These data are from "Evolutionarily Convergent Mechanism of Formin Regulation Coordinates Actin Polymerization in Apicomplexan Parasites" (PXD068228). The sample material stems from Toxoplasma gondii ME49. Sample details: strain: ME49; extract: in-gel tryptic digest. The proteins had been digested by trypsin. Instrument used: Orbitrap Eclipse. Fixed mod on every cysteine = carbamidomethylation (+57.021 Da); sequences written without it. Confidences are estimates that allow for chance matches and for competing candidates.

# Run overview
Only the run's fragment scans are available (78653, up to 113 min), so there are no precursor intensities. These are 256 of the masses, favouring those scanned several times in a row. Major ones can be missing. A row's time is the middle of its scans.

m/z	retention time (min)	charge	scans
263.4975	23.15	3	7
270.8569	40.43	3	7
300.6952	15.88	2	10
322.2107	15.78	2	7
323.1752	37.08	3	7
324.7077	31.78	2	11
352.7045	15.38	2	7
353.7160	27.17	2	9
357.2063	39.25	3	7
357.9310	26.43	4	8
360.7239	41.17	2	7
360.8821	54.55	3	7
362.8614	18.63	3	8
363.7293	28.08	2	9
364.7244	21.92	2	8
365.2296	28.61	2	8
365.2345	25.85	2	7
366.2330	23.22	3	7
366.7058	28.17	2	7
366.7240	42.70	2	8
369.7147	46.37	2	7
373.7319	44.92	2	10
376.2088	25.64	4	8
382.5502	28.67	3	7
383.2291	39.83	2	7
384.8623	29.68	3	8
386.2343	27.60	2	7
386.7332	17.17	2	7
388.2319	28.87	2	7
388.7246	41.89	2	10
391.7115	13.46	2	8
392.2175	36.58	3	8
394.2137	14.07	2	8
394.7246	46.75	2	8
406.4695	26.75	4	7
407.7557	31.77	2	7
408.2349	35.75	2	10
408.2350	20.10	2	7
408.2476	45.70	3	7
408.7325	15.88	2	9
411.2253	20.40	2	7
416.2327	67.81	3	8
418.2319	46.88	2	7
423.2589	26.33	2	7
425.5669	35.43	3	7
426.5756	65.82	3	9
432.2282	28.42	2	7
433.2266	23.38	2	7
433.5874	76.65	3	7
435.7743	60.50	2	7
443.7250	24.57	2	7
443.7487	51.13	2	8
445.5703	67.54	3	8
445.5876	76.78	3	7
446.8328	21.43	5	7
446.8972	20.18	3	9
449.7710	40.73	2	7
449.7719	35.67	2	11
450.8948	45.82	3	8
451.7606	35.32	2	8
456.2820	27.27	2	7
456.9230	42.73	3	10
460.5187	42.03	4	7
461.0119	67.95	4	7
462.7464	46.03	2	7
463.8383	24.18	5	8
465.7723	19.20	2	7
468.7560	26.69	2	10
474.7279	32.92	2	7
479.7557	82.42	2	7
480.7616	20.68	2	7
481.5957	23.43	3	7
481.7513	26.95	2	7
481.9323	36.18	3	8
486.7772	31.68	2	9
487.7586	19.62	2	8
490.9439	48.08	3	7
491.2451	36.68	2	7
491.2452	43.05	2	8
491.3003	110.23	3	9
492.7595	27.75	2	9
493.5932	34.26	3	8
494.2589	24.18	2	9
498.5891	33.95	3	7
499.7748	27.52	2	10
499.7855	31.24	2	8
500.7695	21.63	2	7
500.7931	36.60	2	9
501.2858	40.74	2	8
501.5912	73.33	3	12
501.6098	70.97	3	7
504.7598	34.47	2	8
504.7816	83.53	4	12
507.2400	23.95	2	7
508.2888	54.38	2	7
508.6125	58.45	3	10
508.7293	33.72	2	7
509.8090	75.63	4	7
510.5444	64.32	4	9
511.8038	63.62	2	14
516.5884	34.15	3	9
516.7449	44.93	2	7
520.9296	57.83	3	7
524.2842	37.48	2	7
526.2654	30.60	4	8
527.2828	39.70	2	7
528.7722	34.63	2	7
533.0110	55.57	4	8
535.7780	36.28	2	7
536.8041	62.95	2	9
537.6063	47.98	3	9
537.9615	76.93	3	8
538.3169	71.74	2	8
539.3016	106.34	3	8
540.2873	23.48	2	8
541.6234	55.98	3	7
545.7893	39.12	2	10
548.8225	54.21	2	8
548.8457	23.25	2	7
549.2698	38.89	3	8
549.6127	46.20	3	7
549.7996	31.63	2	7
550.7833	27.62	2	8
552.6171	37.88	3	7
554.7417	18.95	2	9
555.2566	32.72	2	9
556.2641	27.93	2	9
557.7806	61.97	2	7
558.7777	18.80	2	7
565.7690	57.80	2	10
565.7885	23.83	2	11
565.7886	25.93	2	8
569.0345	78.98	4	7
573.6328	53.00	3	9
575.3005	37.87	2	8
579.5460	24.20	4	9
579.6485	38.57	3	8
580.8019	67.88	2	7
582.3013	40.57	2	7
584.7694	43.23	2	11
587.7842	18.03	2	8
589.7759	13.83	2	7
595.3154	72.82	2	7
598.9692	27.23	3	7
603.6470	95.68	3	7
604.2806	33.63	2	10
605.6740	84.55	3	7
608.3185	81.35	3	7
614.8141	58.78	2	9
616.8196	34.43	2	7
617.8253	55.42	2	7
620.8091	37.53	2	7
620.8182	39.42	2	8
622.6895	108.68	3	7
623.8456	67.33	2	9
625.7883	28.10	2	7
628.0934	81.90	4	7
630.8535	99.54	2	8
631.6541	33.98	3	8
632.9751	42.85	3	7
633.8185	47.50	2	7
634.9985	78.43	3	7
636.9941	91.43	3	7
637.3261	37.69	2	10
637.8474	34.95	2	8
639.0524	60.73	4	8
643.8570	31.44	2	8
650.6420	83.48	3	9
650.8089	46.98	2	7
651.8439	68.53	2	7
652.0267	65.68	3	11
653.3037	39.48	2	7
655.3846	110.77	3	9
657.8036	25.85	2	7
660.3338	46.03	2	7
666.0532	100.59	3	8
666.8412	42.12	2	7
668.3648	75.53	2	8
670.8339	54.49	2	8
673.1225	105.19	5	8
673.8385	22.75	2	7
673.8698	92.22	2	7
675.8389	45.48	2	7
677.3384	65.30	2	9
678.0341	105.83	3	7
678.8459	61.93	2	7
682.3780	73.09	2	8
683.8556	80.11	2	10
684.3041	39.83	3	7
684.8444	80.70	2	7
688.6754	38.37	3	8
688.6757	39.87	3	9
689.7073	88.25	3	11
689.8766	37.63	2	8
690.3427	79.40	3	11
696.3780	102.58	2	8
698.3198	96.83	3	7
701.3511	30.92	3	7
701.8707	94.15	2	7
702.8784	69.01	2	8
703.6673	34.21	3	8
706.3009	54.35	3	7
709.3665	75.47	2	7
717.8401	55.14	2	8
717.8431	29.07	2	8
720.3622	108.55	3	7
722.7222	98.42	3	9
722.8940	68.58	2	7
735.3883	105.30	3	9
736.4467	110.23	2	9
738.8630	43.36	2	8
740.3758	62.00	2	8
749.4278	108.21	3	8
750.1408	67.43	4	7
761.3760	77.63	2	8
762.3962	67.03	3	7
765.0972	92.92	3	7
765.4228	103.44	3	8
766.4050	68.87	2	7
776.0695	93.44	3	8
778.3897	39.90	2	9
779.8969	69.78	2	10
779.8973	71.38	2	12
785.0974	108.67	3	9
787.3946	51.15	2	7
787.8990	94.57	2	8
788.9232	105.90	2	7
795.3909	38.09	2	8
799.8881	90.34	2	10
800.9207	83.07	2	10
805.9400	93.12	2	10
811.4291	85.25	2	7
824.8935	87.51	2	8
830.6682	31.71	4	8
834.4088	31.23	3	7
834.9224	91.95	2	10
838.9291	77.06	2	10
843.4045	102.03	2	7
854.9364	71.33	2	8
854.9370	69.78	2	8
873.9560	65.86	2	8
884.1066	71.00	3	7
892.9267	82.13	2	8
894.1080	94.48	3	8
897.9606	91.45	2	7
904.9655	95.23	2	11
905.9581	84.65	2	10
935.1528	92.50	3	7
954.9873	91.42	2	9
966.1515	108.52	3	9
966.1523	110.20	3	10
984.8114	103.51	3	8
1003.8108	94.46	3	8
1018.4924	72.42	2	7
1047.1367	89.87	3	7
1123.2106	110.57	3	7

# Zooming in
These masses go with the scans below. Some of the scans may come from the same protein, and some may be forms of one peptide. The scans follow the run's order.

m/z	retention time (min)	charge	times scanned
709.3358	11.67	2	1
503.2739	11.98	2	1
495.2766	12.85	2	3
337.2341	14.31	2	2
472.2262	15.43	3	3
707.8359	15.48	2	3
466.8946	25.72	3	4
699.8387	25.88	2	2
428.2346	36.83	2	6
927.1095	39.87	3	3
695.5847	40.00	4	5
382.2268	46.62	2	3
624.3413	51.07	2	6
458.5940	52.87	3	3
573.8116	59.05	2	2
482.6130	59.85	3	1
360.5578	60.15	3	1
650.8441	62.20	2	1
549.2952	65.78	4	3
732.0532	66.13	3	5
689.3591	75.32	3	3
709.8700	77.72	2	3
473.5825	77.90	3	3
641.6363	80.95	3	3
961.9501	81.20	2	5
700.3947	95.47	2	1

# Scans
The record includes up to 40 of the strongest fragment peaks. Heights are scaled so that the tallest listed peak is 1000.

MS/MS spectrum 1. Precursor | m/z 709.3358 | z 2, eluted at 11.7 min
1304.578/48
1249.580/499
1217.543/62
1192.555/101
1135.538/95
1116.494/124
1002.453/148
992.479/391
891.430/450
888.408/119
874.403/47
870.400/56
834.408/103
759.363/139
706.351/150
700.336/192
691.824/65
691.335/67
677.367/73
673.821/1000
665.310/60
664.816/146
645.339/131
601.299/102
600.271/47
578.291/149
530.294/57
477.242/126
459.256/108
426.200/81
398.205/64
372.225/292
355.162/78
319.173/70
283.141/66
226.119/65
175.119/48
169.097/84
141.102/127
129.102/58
Annotation:
372.225 y3 +PQK
459.256 y4 +S
530.294 y5 +A
759.363 y7 +ND
888.408 y8 +E
1002.453 y9 +N
1116.494 y10 +N
1217.543 y11 +T
1304.578 y12 +S
129.102 y1-18
870.400 y8-18
600.271 y11-18(2+)
398.205 b4-18
Match: LSTNNENDASPQK, probability 90%
From: AP2 domain transcription factor AP2IX-7 (TGRH88_015080, A0A7J6KC14)

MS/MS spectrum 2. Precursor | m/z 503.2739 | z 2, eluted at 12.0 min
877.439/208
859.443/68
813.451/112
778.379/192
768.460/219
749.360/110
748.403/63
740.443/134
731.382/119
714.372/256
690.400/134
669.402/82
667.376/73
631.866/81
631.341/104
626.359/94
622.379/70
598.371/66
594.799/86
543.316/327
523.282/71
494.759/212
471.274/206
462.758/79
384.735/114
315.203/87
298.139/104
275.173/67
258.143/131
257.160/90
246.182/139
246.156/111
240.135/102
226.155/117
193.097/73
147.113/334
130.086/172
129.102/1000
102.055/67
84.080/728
Annotation:
147.113 y1 +K
275.173 y2 +Q
631.341 y5 +LNE
778.379 y6 +M[+15.9949]
877.439 y7 +V
731.382 b6
859.443 b7 +Q
129.102 y1-18
130.086 y1-17
257.160 y2-18
258.143 y2-17
813.451 y7-64
667.376 b6-64
471.274 precursor-64(2+)
494.759 precursor-17(2+)
84.080 imm(K-17)
102.055 imm(E)
Match: KVM[+15.9949]LNEQK, probability 99%
From: Rhoptry kinase family protein ROP40 (Incomplete catalytic triad) (ROP40, S8G8N6)
Looks chimeric with: KKAQAAAAPKPAEVK, charge 3, m/z 503.30; its peaks: y2 246.182, y5 543.316, b6 598.371, b7 669.402, b8 740.443, y7 768.460

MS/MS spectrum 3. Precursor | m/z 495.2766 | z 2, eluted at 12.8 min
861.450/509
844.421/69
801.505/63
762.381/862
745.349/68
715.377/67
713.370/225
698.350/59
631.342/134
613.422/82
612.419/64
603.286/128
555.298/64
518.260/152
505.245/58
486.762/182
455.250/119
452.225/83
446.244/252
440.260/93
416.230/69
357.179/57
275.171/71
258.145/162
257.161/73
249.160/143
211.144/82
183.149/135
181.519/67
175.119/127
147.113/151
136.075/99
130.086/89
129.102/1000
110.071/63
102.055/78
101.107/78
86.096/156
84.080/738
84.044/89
Against scan 2, the neutral mass is about 15.99 Da lighter. Recurring here: scan 2's y1, y2 and y5. Moved by the same mass: that scan's b6 to 715.377, y6 to 762.381, y7 to 861.450.
Annotation:
147.113 y1 +K
275.171 y2 +Q
518.260 y4 +NE
631.342 y5 +L
762.381 y6 +M
861.450 y7 +V
715.377 b6
129.102 y1-18
130.086 y1-17
257.161 y2-18
258.145 y2-17
745.349 y6-17
844.421 y7-17
211.144 b2-17
698.350 b6-17
101.107 a1
486.762 precursor-17(2+)
357.179 int LNE
84.044 imm(E-18)
84.080 imm(K-17)
86.096 imm(L/I)
102.055 imm(E)
Match: KVMLNEQK, probability 99%
From: Rhoptry kinase family protein ROP40 (Incomplete catalytic triad) (ROP40, S8G8N6)

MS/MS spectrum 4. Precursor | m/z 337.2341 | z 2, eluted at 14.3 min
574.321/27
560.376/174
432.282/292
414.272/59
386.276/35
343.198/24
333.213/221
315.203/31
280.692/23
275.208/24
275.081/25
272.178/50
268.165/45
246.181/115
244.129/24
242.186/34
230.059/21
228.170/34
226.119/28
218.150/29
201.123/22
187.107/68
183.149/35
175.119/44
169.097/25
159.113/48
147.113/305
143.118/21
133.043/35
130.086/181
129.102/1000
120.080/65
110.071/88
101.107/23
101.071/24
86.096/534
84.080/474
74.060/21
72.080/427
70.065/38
Annotation: none made
Match: no confident match

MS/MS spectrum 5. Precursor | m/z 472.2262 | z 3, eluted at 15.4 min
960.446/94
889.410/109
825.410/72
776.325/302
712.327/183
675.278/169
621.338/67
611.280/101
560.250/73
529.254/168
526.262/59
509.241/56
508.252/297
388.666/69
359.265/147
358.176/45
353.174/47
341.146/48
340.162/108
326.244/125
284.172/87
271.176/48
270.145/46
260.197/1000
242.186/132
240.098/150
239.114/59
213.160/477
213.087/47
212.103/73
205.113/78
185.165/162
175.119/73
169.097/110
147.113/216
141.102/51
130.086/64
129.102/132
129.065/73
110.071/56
Annotation:
147.113 y1 +K
284.172 y2 +H
560.250 y4 +EM[+15.9949]
675.278 y5 +D
776.325 y6 +T
388.666 y6(2+)
889.410 y7 +L
960.446 y8 +A
529.254 y9(2+) +P
353.174 y9(3+)
358.176 b3 +QQT
526.262 b5 +PA
129.102 y1-18
130.086 y1-17
611.280 y5-64
712.327 y6-64
825.410 y7-64
239.114 b2-18
240.098 b2-17
340.162 b3-18
341.146 b3-17
508.252 b5-18
621.338 b6-18
141.102 int PA-28
169.097 int PA
270.145 int TPA
110.071 imm(H)
Match: QQTPALTDEM[+15.9949]HK, probability 99%
From: Rhoptry kinase family protein ROP40 (Incomplete catalytic triad) (ROP40, S8G8N6)

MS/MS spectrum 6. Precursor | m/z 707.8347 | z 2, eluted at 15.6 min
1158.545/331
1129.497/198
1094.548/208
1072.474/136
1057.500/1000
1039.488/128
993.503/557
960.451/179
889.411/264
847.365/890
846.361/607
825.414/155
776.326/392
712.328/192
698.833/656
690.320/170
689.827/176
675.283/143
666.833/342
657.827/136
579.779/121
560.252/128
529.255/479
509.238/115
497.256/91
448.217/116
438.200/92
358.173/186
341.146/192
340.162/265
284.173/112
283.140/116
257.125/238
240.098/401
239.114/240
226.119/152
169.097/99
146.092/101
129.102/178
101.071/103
The same neutral mass as scan 5, in a different charge state and at about the same time. Shared peaks include that scan's b3, y2, y4, y5, y6, y7, y8 and y9(2+).
Annotation:
284.173 y2 +HK
560.252 y4 +EM[+15.9949]
675.283 y5 +D
776.326 y6 +T
889.411 y7 +L
960.451 y8 +A
1057.500 y9 +P
529.255 y9(2+)
1158.545 y10 +T
579.779 y10(2+)
257.125 b2 +QQ
358.173 b3 +T
129.102 y1-18
712.328 y6-64
825.414 y7-64
993.503 y9-64
1039.488 y9-18
497.256 y9-64(2+)
1094.548 y10-64
239.114 b2-18
240.098 b2-17
340.162 b3-18
341.146 b3-17
438.200 b4-17
509.238 b5-17
101.071 a1
698.833 precursor-18(2+)
169.097 int PA
Match: QQTPALTDEM[+15.9949]HK, probability 99%
From: Rhoptry kinase family protein ROP40 (Incomplete catalytic triad) (ROP40, S8G8N6)

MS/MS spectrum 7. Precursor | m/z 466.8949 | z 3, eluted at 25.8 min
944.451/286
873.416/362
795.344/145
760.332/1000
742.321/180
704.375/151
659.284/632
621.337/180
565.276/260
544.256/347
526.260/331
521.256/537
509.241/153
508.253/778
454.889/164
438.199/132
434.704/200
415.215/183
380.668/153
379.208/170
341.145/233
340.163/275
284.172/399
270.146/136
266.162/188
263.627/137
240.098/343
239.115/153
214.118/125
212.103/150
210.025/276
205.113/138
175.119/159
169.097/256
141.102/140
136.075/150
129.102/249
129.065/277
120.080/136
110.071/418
Compared with scan 6, the neutral mass is about 15.99 Da lighter. Recurring here: that scan's y2. Moved by the same mass: scan 6's y4 to 544.256, y5 to 659.284, y6 to 760.332, y7 to 873.416, y8 to 944.451.
Annotation:
284.172 y2 +HK
415.215 y3 +M
544.256 y4 +E
659.284 y5 +D
760.332 y6 +T
380.668 y6(2+)
873.416 y7 +L
944.451 y8 +A
521.256 y9(2+) +P
526.260 b5
129.102 y1-18
266.162 y2-18
263.627 y4-18(2+)
742.321 y6-18
239.115 b2-18
240.098 b2-17
340.163 b3-18
341.145 b3-17
438.199 b4-17
508.253 b5-18
509.241 b5-17
621.337 b6-18
141.102 int PA-28
169.097 int PA
270.146 int TPA
110.071 imm(H)
Match: QQTPALTDEMHK, probability 99%
From: Rhoptry kinase family protein ROP40 (Incomplete catalytic triad) (ROP40, S8G8N6)

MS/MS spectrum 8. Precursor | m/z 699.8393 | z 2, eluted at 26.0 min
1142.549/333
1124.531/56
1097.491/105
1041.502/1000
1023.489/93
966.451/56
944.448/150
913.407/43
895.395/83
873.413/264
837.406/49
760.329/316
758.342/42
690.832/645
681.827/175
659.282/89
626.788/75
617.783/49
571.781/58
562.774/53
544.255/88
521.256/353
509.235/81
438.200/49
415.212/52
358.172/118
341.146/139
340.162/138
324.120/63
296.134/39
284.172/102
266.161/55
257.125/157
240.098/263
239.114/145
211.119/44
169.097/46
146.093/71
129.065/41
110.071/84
Same neutral mass as scan 7, at another charge and at about the same time. Shared peaks include scan 7's y2, y3, y4, y5, y6, y7, y8 and y9(2+).
Annotation:
284.172 y2 +HK
415.212 y3 +M
544.255 y4 +E
659.282 y5 +D
760.329 y6 +T
873.413 y7 +L
944.448 y8 +A
1041.502 y9 +P
521.256 y9(2+)
1142.549 y10 +T
571.781 y10(2+)
257.125 b2 +QQ
358.172 b3 +T
626.788 b11(2+)
266.161 y2-18
1023.489 y9-18
1124.531 y10-18
562.774 y10-18(2+)
239.114 b2-18
240.098 b2-17
340.162 b3-18
341.146 b3-17
438.200 b4-17
509.235 b5-17
837.406 b8-18
966.451 b9-18
1097.491 b10-18
617.783 b11-18(2+)
690.832 precursor-18(2+)
169.097 int PA
110.071 imm(H)
Match: QQTPALTDEMHK, probability 99%
From: Rhoptry kinase family protein ROP40 (Incomplete catalytic triad) (ROP40, S8G8N6)

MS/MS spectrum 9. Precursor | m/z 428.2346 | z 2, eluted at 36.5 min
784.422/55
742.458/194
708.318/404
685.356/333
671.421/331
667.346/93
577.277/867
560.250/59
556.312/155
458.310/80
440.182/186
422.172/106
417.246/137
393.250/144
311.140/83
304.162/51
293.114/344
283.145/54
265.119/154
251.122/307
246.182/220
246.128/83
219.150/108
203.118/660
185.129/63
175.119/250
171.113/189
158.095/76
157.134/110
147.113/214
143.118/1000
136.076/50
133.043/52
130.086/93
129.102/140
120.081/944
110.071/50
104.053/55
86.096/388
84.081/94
Annotation:
147.113 y1 +K
246.182 y2 +V
393.250 y3 +F
556.312 y4 +Y
685.356 y5 +E
784.422 y6 +V
171.113 b2 +AV
129.102 y1-18
130.086 y1-17
667.346 y5-18
143.118 a2
422.172 int EYF-18
440.182 int EYF
84.081 imm(K-17)
120.081 imm(F)
136.076 imm(Y)
Match: AVEYFVK, probability 99%
From: Rhoptry kinase family protein ROP40 (Incomplete catalytic triad) (ROP40, S8G8N6)

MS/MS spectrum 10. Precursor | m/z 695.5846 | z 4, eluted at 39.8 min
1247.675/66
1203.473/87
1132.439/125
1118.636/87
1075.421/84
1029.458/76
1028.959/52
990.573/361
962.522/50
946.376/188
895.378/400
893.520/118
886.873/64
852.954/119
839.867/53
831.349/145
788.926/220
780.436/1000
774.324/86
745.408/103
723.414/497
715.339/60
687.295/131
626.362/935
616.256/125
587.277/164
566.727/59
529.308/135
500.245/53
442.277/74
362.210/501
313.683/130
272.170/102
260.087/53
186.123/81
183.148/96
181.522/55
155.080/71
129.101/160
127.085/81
Annotation:
272.170 y2 +PR
442.277 y4 +GI
529.308 y5 +S
626.362 y6 +P
313.683 y6(2+)
723.414 y7 +P
362.210 y7(2+)
780.436 y8 +G
893.520 y9 +L
990.573 y10 +P
1118.636 y11 +Q
1247.675 y12 +E
745.408 y15(2+) +GGK
788.926 y16(2+) +S
852.954 y18(2+) +GA
186.123 b2 +GK
616.256 b6
687.295 b7 +A
774.324 b8 +S
831.349 b9 +G
946.376 b10 +D
1075.421 b11 +E
1132.439 b12 +G
566.727 b12(2+)
1203.473 b13 +A
895.378 b19(2+)
1028.959 b22(2+) +PLG
127.085 int GP-28
155.080 int GP
260.087 int SGD
1029.458 b22(2+) 13C
Match: GKGDEEASGDEGASGGKEQPLGPPSGIPR, probability 99%
From: Rhoptry kinase family protein ROP40 (Incomplete catalytic triad) (ROP40, S8G8N6)

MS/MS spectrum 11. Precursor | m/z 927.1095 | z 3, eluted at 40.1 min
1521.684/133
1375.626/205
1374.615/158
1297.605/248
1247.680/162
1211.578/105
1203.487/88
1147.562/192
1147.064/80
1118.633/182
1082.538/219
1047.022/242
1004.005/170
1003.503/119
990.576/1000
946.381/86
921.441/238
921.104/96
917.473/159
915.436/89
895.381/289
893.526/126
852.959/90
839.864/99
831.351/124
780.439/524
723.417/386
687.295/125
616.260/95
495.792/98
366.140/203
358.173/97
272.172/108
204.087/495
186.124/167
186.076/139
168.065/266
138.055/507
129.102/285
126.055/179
Same neutral mass as scan 10, in a different charge state and at about the same time. Shared peaks include scan 10's y2, y7, y8, y9, y10, y11, y12 and y18(2+).
Annotation:
272.172 y2 +PR
723.417 y7
780.439 y8 +G
893.526 y9 +L
990.576 y10 +P
495.792 y10(2+)
1118.633 y11 +Q
1247.680 y12 +E
852.959 y18(2+)
917.473 y19(2+) +E
1003.503 y21(2+) +GD
1047.022 y22(2+) +S
1082.538 y23(2+) +A
1147.064 y24(2+) +E
1211.578 y25(2+) +E
1297.605 y27(2+) +GD
186.124 b2 +GK
358.173 b4 +GD
616.260 b6 +EE
687.295 b7 +A
831.351 b9 +SG
946.381 b10 +D
1203.487 b13 +EGA
895.381 b19(2+)
921.104 precursor-18(3+)
921.441 precursor-17(3+)
1004.005 y21(2+) 13C
1147.562 y24(2+) 13C
Match: GKGDEEASGDEGASGGKEQPLGPPSGIPR, probability 99%
From: Rhoptry kinase family protein ROP40 (Incomplete catalytic triad) (ROP40, S8G8N6)

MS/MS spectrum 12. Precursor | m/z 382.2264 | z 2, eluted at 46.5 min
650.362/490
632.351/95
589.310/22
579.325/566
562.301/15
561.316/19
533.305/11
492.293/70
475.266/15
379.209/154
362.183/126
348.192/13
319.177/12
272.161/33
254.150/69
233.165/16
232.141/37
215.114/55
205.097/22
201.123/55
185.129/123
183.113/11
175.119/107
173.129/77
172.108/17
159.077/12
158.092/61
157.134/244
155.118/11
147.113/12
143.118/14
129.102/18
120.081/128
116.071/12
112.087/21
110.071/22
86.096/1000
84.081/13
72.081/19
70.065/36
Annotation:
175.119 y1 +R
232.141 y2 +G
379.209 y3 +F
492.293 y4 +L
579.325 y5 +S
650.362 y6 +A
185.129 b2 +IA
272.161 b3 +S
158.092 y1-17
215.114 y2-17
362.183 y3-17
475.266 y4-17
561.316 y5-18
562.301 y5-17
632.351 y6-18
254.150 b3-18
157.134 a2
159.077 int AS
173.129 int SL-28
183.113 int SL-18
201.123 int SL
205.097 int FG
348.192 int SLF
86.096 imm(L/I)
112.087 imm(R-17)
120.081 imm(F)
Match: IASLFGR, probability 99%
From: Rhoptry kinase family protein ROP40 (Incomplete catalytic triad) (ROP40, S8G8N6)

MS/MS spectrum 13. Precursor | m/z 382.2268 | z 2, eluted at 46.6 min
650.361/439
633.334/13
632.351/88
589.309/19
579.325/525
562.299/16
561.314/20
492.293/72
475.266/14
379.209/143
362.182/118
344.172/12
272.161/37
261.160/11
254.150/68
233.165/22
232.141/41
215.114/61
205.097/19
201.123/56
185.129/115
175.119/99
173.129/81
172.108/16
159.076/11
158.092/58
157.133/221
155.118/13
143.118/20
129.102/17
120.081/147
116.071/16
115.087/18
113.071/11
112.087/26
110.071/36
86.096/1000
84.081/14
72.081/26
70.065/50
The same precursor as scan 12 and at about the same time. Shared peaks include that scan's b2, b3, y1, y2, y3, y4, y5 and y6.
Annotation:
175.119 y1 +R
232.141 y2 +G
379.209 y3 +F
492.293 y4 +L
579.325 y5 +S
650.361 y6 +A
185.129 b2 +IA
272.161 b3 +S
158.092 y1-17
215.114 y2-17
362.182 y3-17
475.266 y4-17
561.314 y5-18
562.299 y5-17
632.351 y6-18
633.334 y6-17
254.150 b3-18
157.133 a2
159.076 int AS
173.129 int SL-28
201.123 int SL
205.097 int FG
233.165 int LF-28
261.160 int LF
86.096 imm(L/I)
112.087 imm(R-17)
120.081 imm(F)
Match: IASLFGR, probability 99%
From: Rhoptry kinase family protein ROP40 (Incomplete catalytic triad) (ROP40, S8G8N6)

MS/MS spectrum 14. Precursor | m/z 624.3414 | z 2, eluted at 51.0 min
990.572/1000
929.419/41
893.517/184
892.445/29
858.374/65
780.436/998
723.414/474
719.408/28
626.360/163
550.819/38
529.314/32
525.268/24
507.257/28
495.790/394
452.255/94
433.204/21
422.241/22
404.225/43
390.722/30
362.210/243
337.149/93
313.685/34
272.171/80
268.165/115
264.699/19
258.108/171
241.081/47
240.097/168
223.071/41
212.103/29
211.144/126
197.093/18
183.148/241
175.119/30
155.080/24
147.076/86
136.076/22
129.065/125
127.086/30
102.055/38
Compared with scan 11, the neutral mass is about 1531.64 Da lighter. Shared peaks include that scan's y2, y7, y8, y9, y10 and y10(2+).
Annotation:
175.119 y1 +R
272.171 y2 +P
529.314 y5 +SGI
626.360 y6 +P
313.685 y6(2+)
723.414 y7 +P
362.210 y7(2+)
780.436 y8 +G
390.722 y8(2+)
893.517 y9 +L
990.572 y10 +P
495.790 y10(2+)
258.108 b2 +EQ
525.268 b5 +PLG
550.819 y11-18(2+)
240.097 b2-18
241.081 b2-17
337.149 b3-18
507.257 b5-18
102.055 a1
127.086 int GP-28
155.080 int GP
183.148 int PL-28
211.144 int PL
268.165 int PLG
Match: EQPLGPPSGIPR, probability 99%
From: Rhoptry kinase family protein ROP40 (Incomplete catalytic triad) (ROP40, S8G8N6)

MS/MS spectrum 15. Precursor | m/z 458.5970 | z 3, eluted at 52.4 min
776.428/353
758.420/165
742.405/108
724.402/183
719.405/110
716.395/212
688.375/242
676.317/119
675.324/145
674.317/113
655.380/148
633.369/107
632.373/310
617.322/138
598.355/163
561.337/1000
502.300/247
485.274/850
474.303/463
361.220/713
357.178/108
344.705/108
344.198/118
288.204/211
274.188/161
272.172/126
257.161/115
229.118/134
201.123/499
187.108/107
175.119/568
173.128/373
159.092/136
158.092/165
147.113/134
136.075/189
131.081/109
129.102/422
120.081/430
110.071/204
Annotation:
175.119 y1 +R
274.188 y2 +V
361.220 y3 +S
474.303 y4 +L
561.337 y5 +S
632.373 y6 +A
719.405 y7 +S
776.428 y8 +G
485.274 b5
598.355 b6 +L
655.380 b7 +G
742.405 b8 +S
158.092 y1-17
257.161 y2-17
344.198 y3-17
758.420 y8-18
724.402 b8-18
173.128 int SL-28
187.108 int SV
201.123 int SL
357.178 int GEGL
Match: KGEGLLGSASLSVR, probability 99%
From: AP2 domain transcription factor AP2IX-7 (TGRH88_015080, A0A7J6KC14)

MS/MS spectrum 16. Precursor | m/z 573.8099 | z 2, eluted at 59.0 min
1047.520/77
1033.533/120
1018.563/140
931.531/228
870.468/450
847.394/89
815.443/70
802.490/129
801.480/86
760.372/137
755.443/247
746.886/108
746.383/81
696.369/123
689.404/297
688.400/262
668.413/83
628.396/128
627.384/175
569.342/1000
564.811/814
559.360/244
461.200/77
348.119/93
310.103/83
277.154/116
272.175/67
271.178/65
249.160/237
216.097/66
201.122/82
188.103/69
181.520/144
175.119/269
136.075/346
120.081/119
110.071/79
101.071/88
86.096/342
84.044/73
Annotation:
175.119 y1 +R
569.342 y5
668.413 y6 +V
755.443 y7 +S
870.468 y8 +D
1033.533 y9 +Y
277.154 b2 +LY
271.178 y2-17
461.200 b4-18
249.160 a2
564.811 precursor-18(2+)
86.096 imm(L/I)
136.075 imm(Y)
Match: LYDSVPSPLR, probability 99%
From: AP2 domain transcription factor AP2IX-7 (TGRH88_015080, A0A7J6KC14)

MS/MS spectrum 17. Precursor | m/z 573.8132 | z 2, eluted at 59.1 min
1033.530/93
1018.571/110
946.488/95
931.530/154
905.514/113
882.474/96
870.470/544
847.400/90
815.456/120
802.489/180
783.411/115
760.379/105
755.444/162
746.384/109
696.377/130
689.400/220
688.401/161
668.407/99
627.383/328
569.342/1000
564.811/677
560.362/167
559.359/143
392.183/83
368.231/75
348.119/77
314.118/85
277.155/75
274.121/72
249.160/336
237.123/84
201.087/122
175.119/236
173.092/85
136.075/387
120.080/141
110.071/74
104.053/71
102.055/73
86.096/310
The same precursor as scan 16 and at about the same time. Shared peaks include scan 16's b2, y1, y5, y6, y7, y8 and y9.
Annotation:
175.119 y1 +R
569.342 y5
668.407 y6 +V
755.444 y7 +S
870.470 y8 +D
1033.530 y9 +Y
277.155 b2 +LY
392.183 b3 +D
368.231 y3-17
249.160 a2
564.811 precursor-18(2+)
86.096 imm(L/I)
136.075 imm(Y)
Match: LYDSVPSPLR, probability 99%
From: AP2 domain transcription factor AP2IX-7 (TGRH88_015080, A0A7J6KC14)

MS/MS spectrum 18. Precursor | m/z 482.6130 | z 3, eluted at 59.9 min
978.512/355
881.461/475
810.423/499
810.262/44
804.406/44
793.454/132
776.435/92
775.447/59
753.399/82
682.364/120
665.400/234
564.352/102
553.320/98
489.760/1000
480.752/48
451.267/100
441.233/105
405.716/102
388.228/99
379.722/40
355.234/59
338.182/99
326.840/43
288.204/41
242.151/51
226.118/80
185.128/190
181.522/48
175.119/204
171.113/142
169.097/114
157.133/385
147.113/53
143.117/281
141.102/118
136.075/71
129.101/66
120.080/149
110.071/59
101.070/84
Annotation:
175.119 y1 +R
288.204 y2 +I
553.320 y4 +QH
682.364 y5 +E
753.399 y6 +A
810.423 y7 +G
405.716 y7(2+)
881.461 y8 +A
441.233 y8(2+)
978.512 y9 +P
489.760 y9(2+)
185.128 b2 +AL
355.234 b4 +LG
480.752 y9-18(2+)
157.133 a2
141.102 int PA-28
169.097 int PA
226.118 int PAG
101.070 imm(Q)
110.071 imm(H)
Match: ALLGLPAGAEQHIR, probability 99%
From: AP2 domain transcription factor AP2IX-7 (TGRH88_015080, A0A7J6KC14)
Looks chimeric with: GLQTLLYR, charge 2, m/z 482.28; its peaks: b2 171.113, y2 338.182, y3 451.267, y4 564.352, y5 665.400, y6 793.454

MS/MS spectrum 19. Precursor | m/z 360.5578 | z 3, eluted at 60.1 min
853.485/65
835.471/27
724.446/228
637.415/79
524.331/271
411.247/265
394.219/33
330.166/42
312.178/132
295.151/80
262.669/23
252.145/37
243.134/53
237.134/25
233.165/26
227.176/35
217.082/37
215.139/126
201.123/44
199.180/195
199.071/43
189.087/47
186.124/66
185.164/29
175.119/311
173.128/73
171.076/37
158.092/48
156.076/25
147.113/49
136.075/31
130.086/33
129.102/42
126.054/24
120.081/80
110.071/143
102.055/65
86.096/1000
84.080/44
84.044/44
Annotation:
175.119 y1 +R
312.178 y2 +H
411.247 y3 +V
524.331 y4 +L
262.669 y4(2+)
637.415 y5 +L
724.446 y6 +S
853.485 y7 +E
227.176 b2 +LL
158.092 y1-17
295.151 y2-17
394.219 y3-17
835.471 y7-18
199.180 a2
173.128 int SL-28
189.087 int ES-28
199.071 int ES-18
201.123 int SL
215.139 int LE-28
217.082 int ES
237.134 int VH
243.134 int LE
330.166 int LES
84.044 imm(E-18)
86.096 imm(L/I)
102.055 imm(E)
110.071 imm(H)
Match: LLESLLVHR, probability 99%
From: AP2 domain transcription factor AP2IX-7 (TGRH88_015080, A0A7J6KC14)

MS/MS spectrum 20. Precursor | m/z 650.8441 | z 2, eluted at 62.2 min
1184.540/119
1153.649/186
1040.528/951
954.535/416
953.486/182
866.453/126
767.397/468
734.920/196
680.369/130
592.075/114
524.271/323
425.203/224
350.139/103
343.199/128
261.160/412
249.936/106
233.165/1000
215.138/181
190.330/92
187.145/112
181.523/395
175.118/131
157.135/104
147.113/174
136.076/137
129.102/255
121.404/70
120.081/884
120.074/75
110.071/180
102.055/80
Annotation:
147.113 y1 +K
425.203 y3 +YD
524.271 y4 +V
680.369 y6 +GV
767.397 y7 +S
866.453 y8 +V
953.486 y9 +S
1040.528 y10 +S
261.160 b2 +FL
129.102 y1-18
233.165 a2
343.199 int VSGV
120.081 imm(F)
136.076 imm(Y)
Match: FLSSVSGVVYDK, probability 99%
From: AP2 domain transcription factor AP2IX-7 (TGRH88_015080, A0A7J6KC14)

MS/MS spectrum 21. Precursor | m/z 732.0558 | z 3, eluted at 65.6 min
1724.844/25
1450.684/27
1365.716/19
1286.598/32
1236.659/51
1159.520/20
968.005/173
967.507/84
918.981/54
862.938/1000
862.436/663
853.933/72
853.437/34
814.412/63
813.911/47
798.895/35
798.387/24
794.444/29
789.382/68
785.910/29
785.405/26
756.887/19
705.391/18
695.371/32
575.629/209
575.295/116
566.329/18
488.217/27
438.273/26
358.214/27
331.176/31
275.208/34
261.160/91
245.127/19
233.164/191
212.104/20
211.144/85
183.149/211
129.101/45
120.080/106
Annotation:
275.208 y2 +KK
438.273 y3 +Y
566.329 y4 +Q
695.371 y5 +E
794.444 y6 +V
1236.659 y10
1365.716 y11 +E
756.887 y12(2+) +F
785.405 y13(2+) +G
813.911 y14(2+) +G
862.436 y15(2+) +P
918.981 y16(2+) +L
967.507 y17(2+) +P
261.160 b2 +IF
358.214 b3 +P
129.101 y1-18
853.437 y15-18(2+)
853.933 y15-17(2+)
233.164 a2
183.149 int PL-28
211.144 int PL
212.104 int PGG
245.127 int FP
488.217 int PGGFE
120.080 imm(F)
785.910 y13(2+) 13C
814.412 y14(2+) 13C
862.938 y15(2+) 13C
968.005 y17(2+) 13C
Match: IFPLPGGFEGEQKVEQYKK, probability 99%
From: Rhoptry kinase family protein ROP40 (Incomplete catalytic triad) (ROP40, S8G8N6)

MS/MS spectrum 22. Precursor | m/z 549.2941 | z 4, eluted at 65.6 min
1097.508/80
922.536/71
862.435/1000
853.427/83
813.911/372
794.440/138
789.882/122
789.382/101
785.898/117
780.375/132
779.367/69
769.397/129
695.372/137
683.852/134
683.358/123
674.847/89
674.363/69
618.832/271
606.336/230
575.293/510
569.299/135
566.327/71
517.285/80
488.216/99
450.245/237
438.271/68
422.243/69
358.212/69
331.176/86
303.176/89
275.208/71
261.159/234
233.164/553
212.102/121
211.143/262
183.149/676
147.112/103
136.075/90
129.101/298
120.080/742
Same neutral mass as scan 21, at another charge and at about the same time. The peaks in common include scan 21's b3, y2, y3, y4, y5, y6, y14(2+) and y15(2+).
Annotation:
147.112 y1 +K
275.208 y2 +K
438.271 y3 +Y
566.327 y4 +Q
695.372 y5 +E
794.440 y6 +V
922.536 y7 +K
618.832 y10(2+) +GEQ
683.358 y11(2+) +E
813.911 y14(2+) +GGF
862.435 y15(2+) +P
575.293 y15(3+)
261.159 b2 +IF
358.212 b3 +P
129.101 y1-18
517.285 y8-17(2+)
853.427 y15-18(2+)
233.164 a2
183.149 int PL-28
211.143 int PL
212.102 int PGG
422.243 int PLPGG
488.216 int PGGFE
120.080 imm(F)
136.075 imm(Y)
Match: IFPLPGGFEGEQKVEQYKK, probability 99%
From: Rhoptry kinase family protein ROP40 (Incomplete catalytic triad) (ROP40, S8G8N6)

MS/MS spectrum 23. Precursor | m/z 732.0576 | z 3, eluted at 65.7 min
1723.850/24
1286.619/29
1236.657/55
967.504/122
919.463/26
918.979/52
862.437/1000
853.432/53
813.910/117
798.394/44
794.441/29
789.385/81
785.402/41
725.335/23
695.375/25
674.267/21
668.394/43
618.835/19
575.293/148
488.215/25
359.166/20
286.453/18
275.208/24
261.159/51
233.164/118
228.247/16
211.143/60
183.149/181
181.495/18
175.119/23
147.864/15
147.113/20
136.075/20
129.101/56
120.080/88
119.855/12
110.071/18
The same neutral mass as scan 22, in a different charge state and at about the same time. Recurring here: scan 22's b2, y1, y2, y5, y6, y10(2+), y14(2+) and y15(2+).
Annotation:
147.113 y1 +K
275.208 y2 +K
695.375 y5 +EQY
794.441 y6 +V
1236.657 y10
618.835 y10(2+)
785.402 y13(2+) +GFE
813.910 y14(2+) +G
1723.850 y15 +P
862.437 y15(2+)
918.979 y16(2+) +L
967.504 y17(2+) +P
261.159 b2 +IF
129.101 y1-18
853.432 y15-18(2+)
233.164 a2
183.149 int PL-28
211.143 int PL
488.215 int PGGFE
120.080 imm(F)
136.075 imm(Y)
Match: IFPLPGGFEGEQKVEQYKK, probability 99%
From: Rhoptry kinase family protein ROP40 (Incomplete catalytic triad) (ROP40, S8G8N6)

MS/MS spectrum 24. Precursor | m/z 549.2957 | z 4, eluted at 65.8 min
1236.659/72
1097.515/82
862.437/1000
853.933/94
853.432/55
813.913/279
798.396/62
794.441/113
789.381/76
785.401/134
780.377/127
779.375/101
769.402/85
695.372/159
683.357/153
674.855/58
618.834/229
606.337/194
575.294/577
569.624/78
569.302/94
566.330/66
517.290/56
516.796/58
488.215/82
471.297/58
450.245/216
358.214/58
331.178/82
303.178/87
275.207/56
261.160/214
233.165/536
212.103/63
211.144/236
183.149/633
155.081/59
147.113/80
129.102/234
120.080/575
Same neutral mass as scan 23, at another charge and at about the same time. Recurring here: that scan's y2, y5, y6, y10, y10(2+), y13(2+), y14(2+) and y15(2+).
Annotation:
147.113 y1 +K
275.207 y2 +K
566.330 y4 +QY
695.372 y5 +E
794.441 y6 +V
1236.659 y10
618.834 y10(2+)
683.357 y11(2+) +E
785.401 y13(2+) +GF
813.913 y14(2+) +G
862.437 y15(2+) +P
575.294 y15(3+)
261.160 b2 +IF
358.214 b3 +P
471.297 b4 +L
129.102 y1-18
516.796 y8-18(2+)
517.290 y8-17(2+)
853.432 y15-18(2+)
233.165 a2
155.081 int PG
183.149 int PL-28
211.144 int PL
212.103 int PGG
488.215 int PGGFE
120.080 imm(F)
853.933 y15-18(2+) 13C
Match: IFPLPGGFEGEQKVEQYKK, probability 99%
From: Rhoptry kinase family protein ROP40 (Incomplete catalytic triad) (ROP40, S8G8N6)

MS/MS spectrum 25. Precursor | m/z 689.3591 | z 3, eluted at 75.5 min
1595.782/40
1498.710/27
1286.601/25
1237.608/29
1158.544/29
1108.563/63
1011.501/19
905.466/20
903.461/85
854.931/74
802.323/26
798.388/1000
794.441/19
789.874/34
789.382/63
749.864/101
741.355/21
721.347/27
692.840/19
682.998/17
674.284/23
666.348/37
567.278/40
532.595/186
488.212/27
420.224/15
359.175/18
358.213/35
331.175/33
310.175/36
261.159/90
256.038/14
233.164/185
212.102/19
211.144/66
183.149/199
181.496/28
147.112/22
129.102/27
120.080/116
Relative to scan 21, the neutral mass is about 128.09 Da lighter. The peaks in common include scan 21's b2 and b3. Shifted by that mass: scan 21's y2 to 147.112 (y1 here), y3 to 310.175 (y2 here), y5 to 567.278 (y4 here), y6 to 666.348 (y5 here), y10 to 1108.563 (y9 here).
Annotation:
147.112 y1 +K
310.175 y2 +Y
567.278 y4 +EQ
666.348 y5 +V
794.441 y6 +K
1108.563 y9 +GEQ
1237.608 y10 +E
692.840 y11(2+) +F
721.347 y12(2+) +G
1498.710 y13 +G
749.864 y13(2+)
1595.782 y14 +P
798.388 y14(2+)
854.931 y15(2+) +L
903.461 y16(2+) +P
261.159 b2 +IF
358.213 b3 +P
129.102 y1-18
420.224 y3-18
905.466 y7-17
741.355 y13-17(2+)
789.382 y14-18(2+)
789.874 y14-17(2+)
233.164 a2
183.149 int PL-28
211.144 int PL
212.102 int PGG
488.212 int PGGFE
120.080 imm(F)
Match: IFPLPGGFEGEQKVEQYK, probability 99%
From: Rhoptry kinase family protein ROP40 (Incomplete catalytic triad) (ROP40, S8G8N6)

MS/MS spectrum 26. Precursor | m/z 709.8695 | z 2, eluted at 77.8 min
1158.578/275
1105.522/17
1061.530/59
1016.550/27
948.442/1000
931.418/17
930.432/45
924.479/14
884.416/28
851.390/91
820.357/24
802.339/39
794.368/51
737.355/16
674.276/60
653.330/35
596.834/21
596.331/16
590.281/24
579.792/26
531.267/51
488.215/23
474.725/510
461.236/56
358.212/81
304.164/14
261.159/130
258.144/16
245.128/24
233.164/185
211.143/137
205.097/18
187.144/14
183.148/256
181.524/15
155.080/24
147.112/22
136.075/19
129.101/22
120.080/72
Against scan 25, the neutral mass is about 647.33 Da lighter. The peaks in common include that scan's b2, b3 and y1. Moved by the same mass, divided by the ion's charge: scan 25's y9 to 461.236 (y4 here), y10 to 590.281 (y5 here), y13 to 851.390 (y8 here), y14 to 948.442 (y9 here), y14(2+) to 474.725 (y9(2+) here).
Annotation:
147.112 y1 +K
461.236 y4 +GEQ
590.281 y5 +E
794.368 y7 +GF
851.390 y8 +G
948.442 y9 +P
474.725 y9(2+)
1061.530 y10 +L
531.267 y10(2+)
1158.578 y11 +P
579.792 y11(2+)
653.330 y12(2+) +F
261.159 b2 +IF
358.212 b3 +P
129.101 y1-18
258.144 y2-17
930.432 y9-18
931.418 y9-17
233.164 a2
155.080 int PG
183.148 int PL-28
205.097 int GF
211.143 int PL
245.128 int FP
488.215 int PGGFE
120.080 imm(F)
Match: IFPLPGGFEGEQK, probability 99%
From: Rhoptry kinase family protein ROP40 (Incomplete catalytic triad) (ROP40, S8G8N6)

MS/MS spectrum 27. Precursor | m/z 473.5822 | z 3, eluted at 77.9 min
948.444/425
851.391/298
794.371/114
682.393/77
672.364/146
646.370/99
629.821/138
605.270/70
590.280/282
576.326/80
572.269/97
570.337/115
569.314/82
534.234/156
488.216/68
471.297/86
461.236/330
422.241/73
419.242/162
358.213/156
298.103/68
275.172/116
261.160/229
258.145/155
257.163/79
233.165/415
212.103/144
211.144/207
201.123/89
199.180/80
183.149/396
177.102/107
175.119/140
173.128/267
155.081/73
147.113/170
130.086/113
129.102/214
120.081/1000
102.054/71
Same neutral mass as scan 26, in a different charge state and at about the same time. Shared peaks include that scan's b2, b3, y1, y4, y5, y7, y8 and y9.
Annotation:
147.113 y1 +K
275.172 y2 +Q
461.236 y4 +GE
590.280 y5 +E
794.371 y7 +GF
851.391 y8 +G
948.444 y9 +P
261.160 b2 +IF
358.213 b3 +P
471.297 b4 +L
682.393 b7 +PGG
129.102 y1-18
130.086 y1-17
257.163 y2-18
258.145 y2-17
572.269 y5-18
233.165 a2
155.081 int PG
183.149 int PL-28
211.144 int PL
212.103 int PGG
422.241 int PLPGG
488.216 int PGGFE
569.314 int PLPGGF
102.054 imm(E)
120.081 imm(F)
Match: IFPLPGGFEGEQK, probability 99%
From: Rhoptry kinase family protein ROP40 (Incomplete catalytic triad) (ROP40, S8G8N6)

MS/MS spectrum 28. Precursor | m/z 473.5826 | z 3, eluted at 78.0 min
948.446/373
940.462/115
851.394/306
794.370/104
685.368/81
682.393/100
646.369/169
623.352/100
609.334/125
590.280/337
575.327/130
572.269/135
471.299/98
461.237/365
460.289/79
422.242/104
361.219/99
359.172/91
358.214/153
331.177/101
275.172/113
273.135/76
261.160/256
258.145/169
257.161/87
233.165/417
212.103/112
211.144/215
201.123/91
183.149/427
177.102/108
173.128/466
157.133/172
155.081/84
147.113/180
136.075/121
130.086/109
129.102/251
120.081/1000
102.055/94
The same precursor as scan 27 and at about the same time. The peaks in common include scan 27's b7, y1, y2, y4, y5, y7, y8 and y9.
Annotation:
147.113 y1 +K
275.172 y2 +Q
461.237 y4 +GE
590.280 y5 +E
794.370 y7 +GF
851.394 y8 +G
948.446 y9 +P
261.160 b2 +IF
358.214 b3 +P
471.299 b4 +L
682.393 b7 +PGG
129.102 y1-18
130.086 y1-17
257.161 y2-18
258.145 y2-17
572.269 y5-18
233.165 a2
155.081 int PG
183.149 int PL-28
211.144 int PL
212.103 int PGG
359.172 int PGGF
422.242 int PLPGG
102.055 imm(E)
120.081 imm(F)
Match: IFPLPGGFEGEQK, probability 99%
From: Rhoptry kinase family protein ROP40 (Incomplete catalytic triad) (ROP40, S8G8N6)

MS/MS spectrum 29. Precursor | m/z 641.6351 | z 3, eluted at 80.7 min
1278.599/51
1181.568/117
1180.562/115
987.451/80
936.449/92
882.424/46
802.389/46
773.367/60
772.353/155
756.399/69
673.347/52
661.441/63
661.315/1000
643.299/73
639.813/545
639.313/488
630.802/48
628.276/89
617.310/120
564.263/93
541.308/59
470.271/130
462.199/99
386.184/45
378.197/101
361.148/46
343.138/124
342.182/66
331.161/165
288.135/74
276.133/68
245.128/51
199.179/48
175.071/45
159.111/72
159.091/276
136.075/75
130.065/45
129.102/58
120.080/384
Annotation:
378.197 y4
564.263 y6 +GE
661.315 y7 +P
331.161 y7(2+)
936.449 y9 +FQ
1180.562 y11 +PF
639.313 y12(2+) +P
175.071 b2 +SS
361.148 b3 +W
462.199 b4 +T
987.451 b9
129.102 y1-18
643.299 y7-18
772.353 y8-17
386.184 y8-18(2+)
630.802 y12-17(2+)
773.367 y15-17(2+)
343.138 b3-18
628.276 b6-18
245.128 int PF
276.133 int FQ
288.135 int WT
342.182 int PPF
617.310 int PPFFQ
120.080 imm(F)
159.091 imm(W)
639.813 y12(2+) 13C
1181.568 y11 13C
Match: SSWTPSPPFFQPGEGSSK, probability 99%
From: Rhoptry kinase family protein ROP40 (Incomplete catalytic triad) (ROP40, S8G8N6)

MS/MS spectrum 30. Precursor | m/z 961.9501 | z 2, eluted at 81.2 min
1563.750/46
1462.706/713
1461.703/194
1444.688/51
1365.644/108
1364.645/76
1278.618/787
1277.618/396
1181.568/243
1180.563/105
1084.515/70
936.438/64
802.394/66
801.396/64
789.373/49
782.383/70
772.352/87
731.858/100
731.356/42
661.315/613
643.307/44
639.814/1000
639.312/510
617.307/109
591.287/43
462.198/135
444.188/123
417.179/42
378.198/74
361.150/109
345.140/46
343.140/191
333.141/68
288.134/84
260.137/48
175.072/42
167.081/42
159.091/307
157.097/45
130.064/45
The same neutral mass as scan 29, in a different charge state. Recurring here: scan 29's b2, b3, b4, y4, y7, y9, y11 and y12(2+).
Annotation:
378.198 y4
661.315 y7 +PGE
789.373 y8 +Q
936.438 y9 +F
1180.563 y11 +PF
1277.618 y12 +P
639.312 y12(2+)
1364.645 y13 +S
1461.703 y14 +P
731.356 y14(2+)
175.072 b2 +SS
361.150 b3 +W
462.198 b4 +T
643.307 y7-18
772.352 y8-17
343.140 b3-18
444.188 b4-18
260.137 int WT-28
288.134 int WT
617.307 int PPFFQ
159.091 imm(W)
1365.644 y13 13C
Match: SSWTPSPPFFQPGEGSSK, probability 99%
From: Rhoptry kinase family protein ROP40 (Incomplete catalytic triad) (ROP40, S8G8N6)

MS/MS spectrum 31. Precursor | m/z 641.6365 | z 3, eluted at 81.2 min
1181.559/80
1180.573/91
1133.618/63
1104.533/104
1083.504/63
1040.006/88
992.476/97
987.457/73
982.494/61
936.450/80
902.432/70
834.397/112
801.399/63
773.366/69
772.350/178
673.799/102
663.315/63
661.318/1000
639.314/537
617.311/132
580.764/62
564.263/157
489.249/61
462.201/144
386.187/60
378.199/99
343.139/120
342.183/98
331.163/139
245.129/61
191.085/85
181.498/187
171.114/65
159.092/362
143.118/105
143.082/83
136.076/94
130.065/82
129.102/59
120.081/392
The same neutral mass as scan 30, at another charge and at about the same time. The peaks in common include that scan's b4, y4, y7, y9, y11 and y12(2+).
Annotation:
378.199 y4
564.263 y6 +GE
661.318 y7 +P
331.163 y7(2+)
936.450 y9 +FQ
1083.504 y10 +F
1180.573 y11 +P
639.314 y12(2+) +P
462.201 b4
987.457 b9
129.102 y1-18
772.350 y8-17
386.187 y8-18(2+)
773.366 y15-17(2+)
343.139 b3-18
245.129 int PF
342.183 int PPF
489.249 int PPFF
617.311 int PPFFQ
120.081 imm(F)
159.092 imm(W)
Match: SSWTPSPPFFQPGEGSSK, probability 90%
From: Rhoptry kinase family protein ROP40 (Incomplete catalytic triad) (ROP40, S8G8N6)

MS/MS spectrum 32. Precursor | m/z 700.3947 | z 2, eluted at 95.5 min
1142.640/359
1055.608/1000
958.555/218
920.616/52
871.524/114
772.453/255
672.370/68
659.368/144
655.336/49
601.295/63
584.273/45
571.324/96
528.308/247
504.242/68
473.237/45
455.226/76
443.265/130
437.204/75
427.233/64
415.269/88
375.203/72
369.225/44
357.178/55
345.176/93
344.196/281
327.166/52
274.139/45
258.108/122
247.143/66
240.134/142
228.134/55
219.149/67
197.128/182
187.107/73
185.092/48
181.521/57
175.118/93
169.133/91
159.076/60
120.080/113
Annotation:
175.118 y1 +R
659.368 y5
772.453 y6 +L
871.524 y7 +V
958.555 y8 +S
1055.608 y9 +P
528.308 y9(2+)
1142.640 y10 +S
159.076 b2 +AS
345.176 b4 +VS
240.134 b3-18
327.166 b4-18
185.092 int SP
187.107 int SV
274.139 int SVS
Match: ASVSPSVLEELLR, probability 99%
From: AP2 domain transcription factor AP2IX-7 (TGRH88_015080, A0A7J6KC14)

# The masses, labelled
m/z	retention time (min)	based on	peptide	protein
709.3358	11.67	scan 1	LSTNNENDASPQK	AP2 domain transcription factor AP2IX-7 (A0A7J6KC14)
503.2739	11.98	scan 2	KVM[+15.9949]LNEQK	ROP40
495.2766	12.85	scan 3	KVMLNEQK	ROP40
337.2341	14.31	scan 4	unknown	-
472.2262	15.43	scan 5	QQTPALTDEM[+15.9949]HK	ROP40
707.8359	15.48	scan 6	QQTPALTDEM[+15.9949]HK	ROP40
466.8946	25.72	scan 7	QQTPALTDEMHK	ROP40
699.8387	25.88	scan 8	QQTPALTDEMHK	ROP40
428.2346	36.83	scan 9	AVEYFVK	ROP40
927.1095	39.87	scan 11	GKGDEEASGDEGASGGKEQPLGPPSGIPR	ROP40
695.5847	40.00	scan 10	GKGDEEASGDEGASGGKEQPLGPPSGIPR	ROP40
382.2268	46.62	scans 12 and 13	IASLFGR	ROP40
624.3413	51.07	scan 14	EQPLGPPSGIPR	ROP40
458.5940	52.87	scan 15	KGEGLLGSASLSVR	AP2 domain transcription factor AP2IX-7 (A0A7J6KC14)
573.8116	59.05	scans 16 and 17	LYDSVPSPLR	AP2 domain transcription factor AP2IX-7 (A0A7J6KC14)
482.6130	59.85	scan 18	ALLGLPAGAEQHIR	AP2 domain transcription factor AP2IX-7 (A0A7J6KC14)
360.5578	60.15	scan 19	LLESLLVHR	AP2 domain transcription factor AP2IX-7 (A0A7J6KC14)
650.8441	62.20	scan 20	FLSSVSGVVYDK	AP2 domain transcription factor AP2IX-7 (A0A7J6KC14)
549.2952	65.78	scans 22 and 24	IFPLPGGFEGEQKVEQYKK	ROP40
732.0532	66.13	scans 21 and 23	IFPLPGGFEGEQKVEQYKK	ROP40
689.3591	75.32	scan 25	IFPLPGGFEGEQKVEQYK	ROP40
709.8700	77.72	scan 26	IFPLPGGFEGEQK	ROP40
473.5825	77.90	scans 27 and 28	IFPLPGGFEGEQK	ROP40
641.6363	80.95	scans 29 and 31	SSWTPSPPFFQPGEGSSK	ROP40
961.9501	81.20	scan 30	SSWTPSPPFFQPGEGSSK	ROP40
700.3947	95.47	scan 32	ASVSPSVLEELLR	AP2 domain transcription factor AP2IX-7 (A0A7J6KC14)

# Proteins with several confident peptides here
- Scans 1, 15, 16, 17, 18, 19, 20 and 32: 7 peptides of AP2 domain transcription factor AP2IX-7 (TGRH88_015080, A0A7J6KC14). These scans cover residues 837-848, 995-1004, 1096-1109, 1450-1458, 1540-1552, 2463-2475 and 2495-2508 of its 2671 residues.
- Scans 2, 3, 5, 6, 7, 8, 9, 10, 11, 12, 13, 14, 21, 22, 23, 24, 25, 26, 27, 28, 29, 30 and 31: 10 peptides of Rhoptry kinase family protein ROP40 (Incomplete catalytic triad) (ROP40, S8G8N6). These scans cover residues 82-88, 91-119, 163-199 and 251-276 of its 525 residues.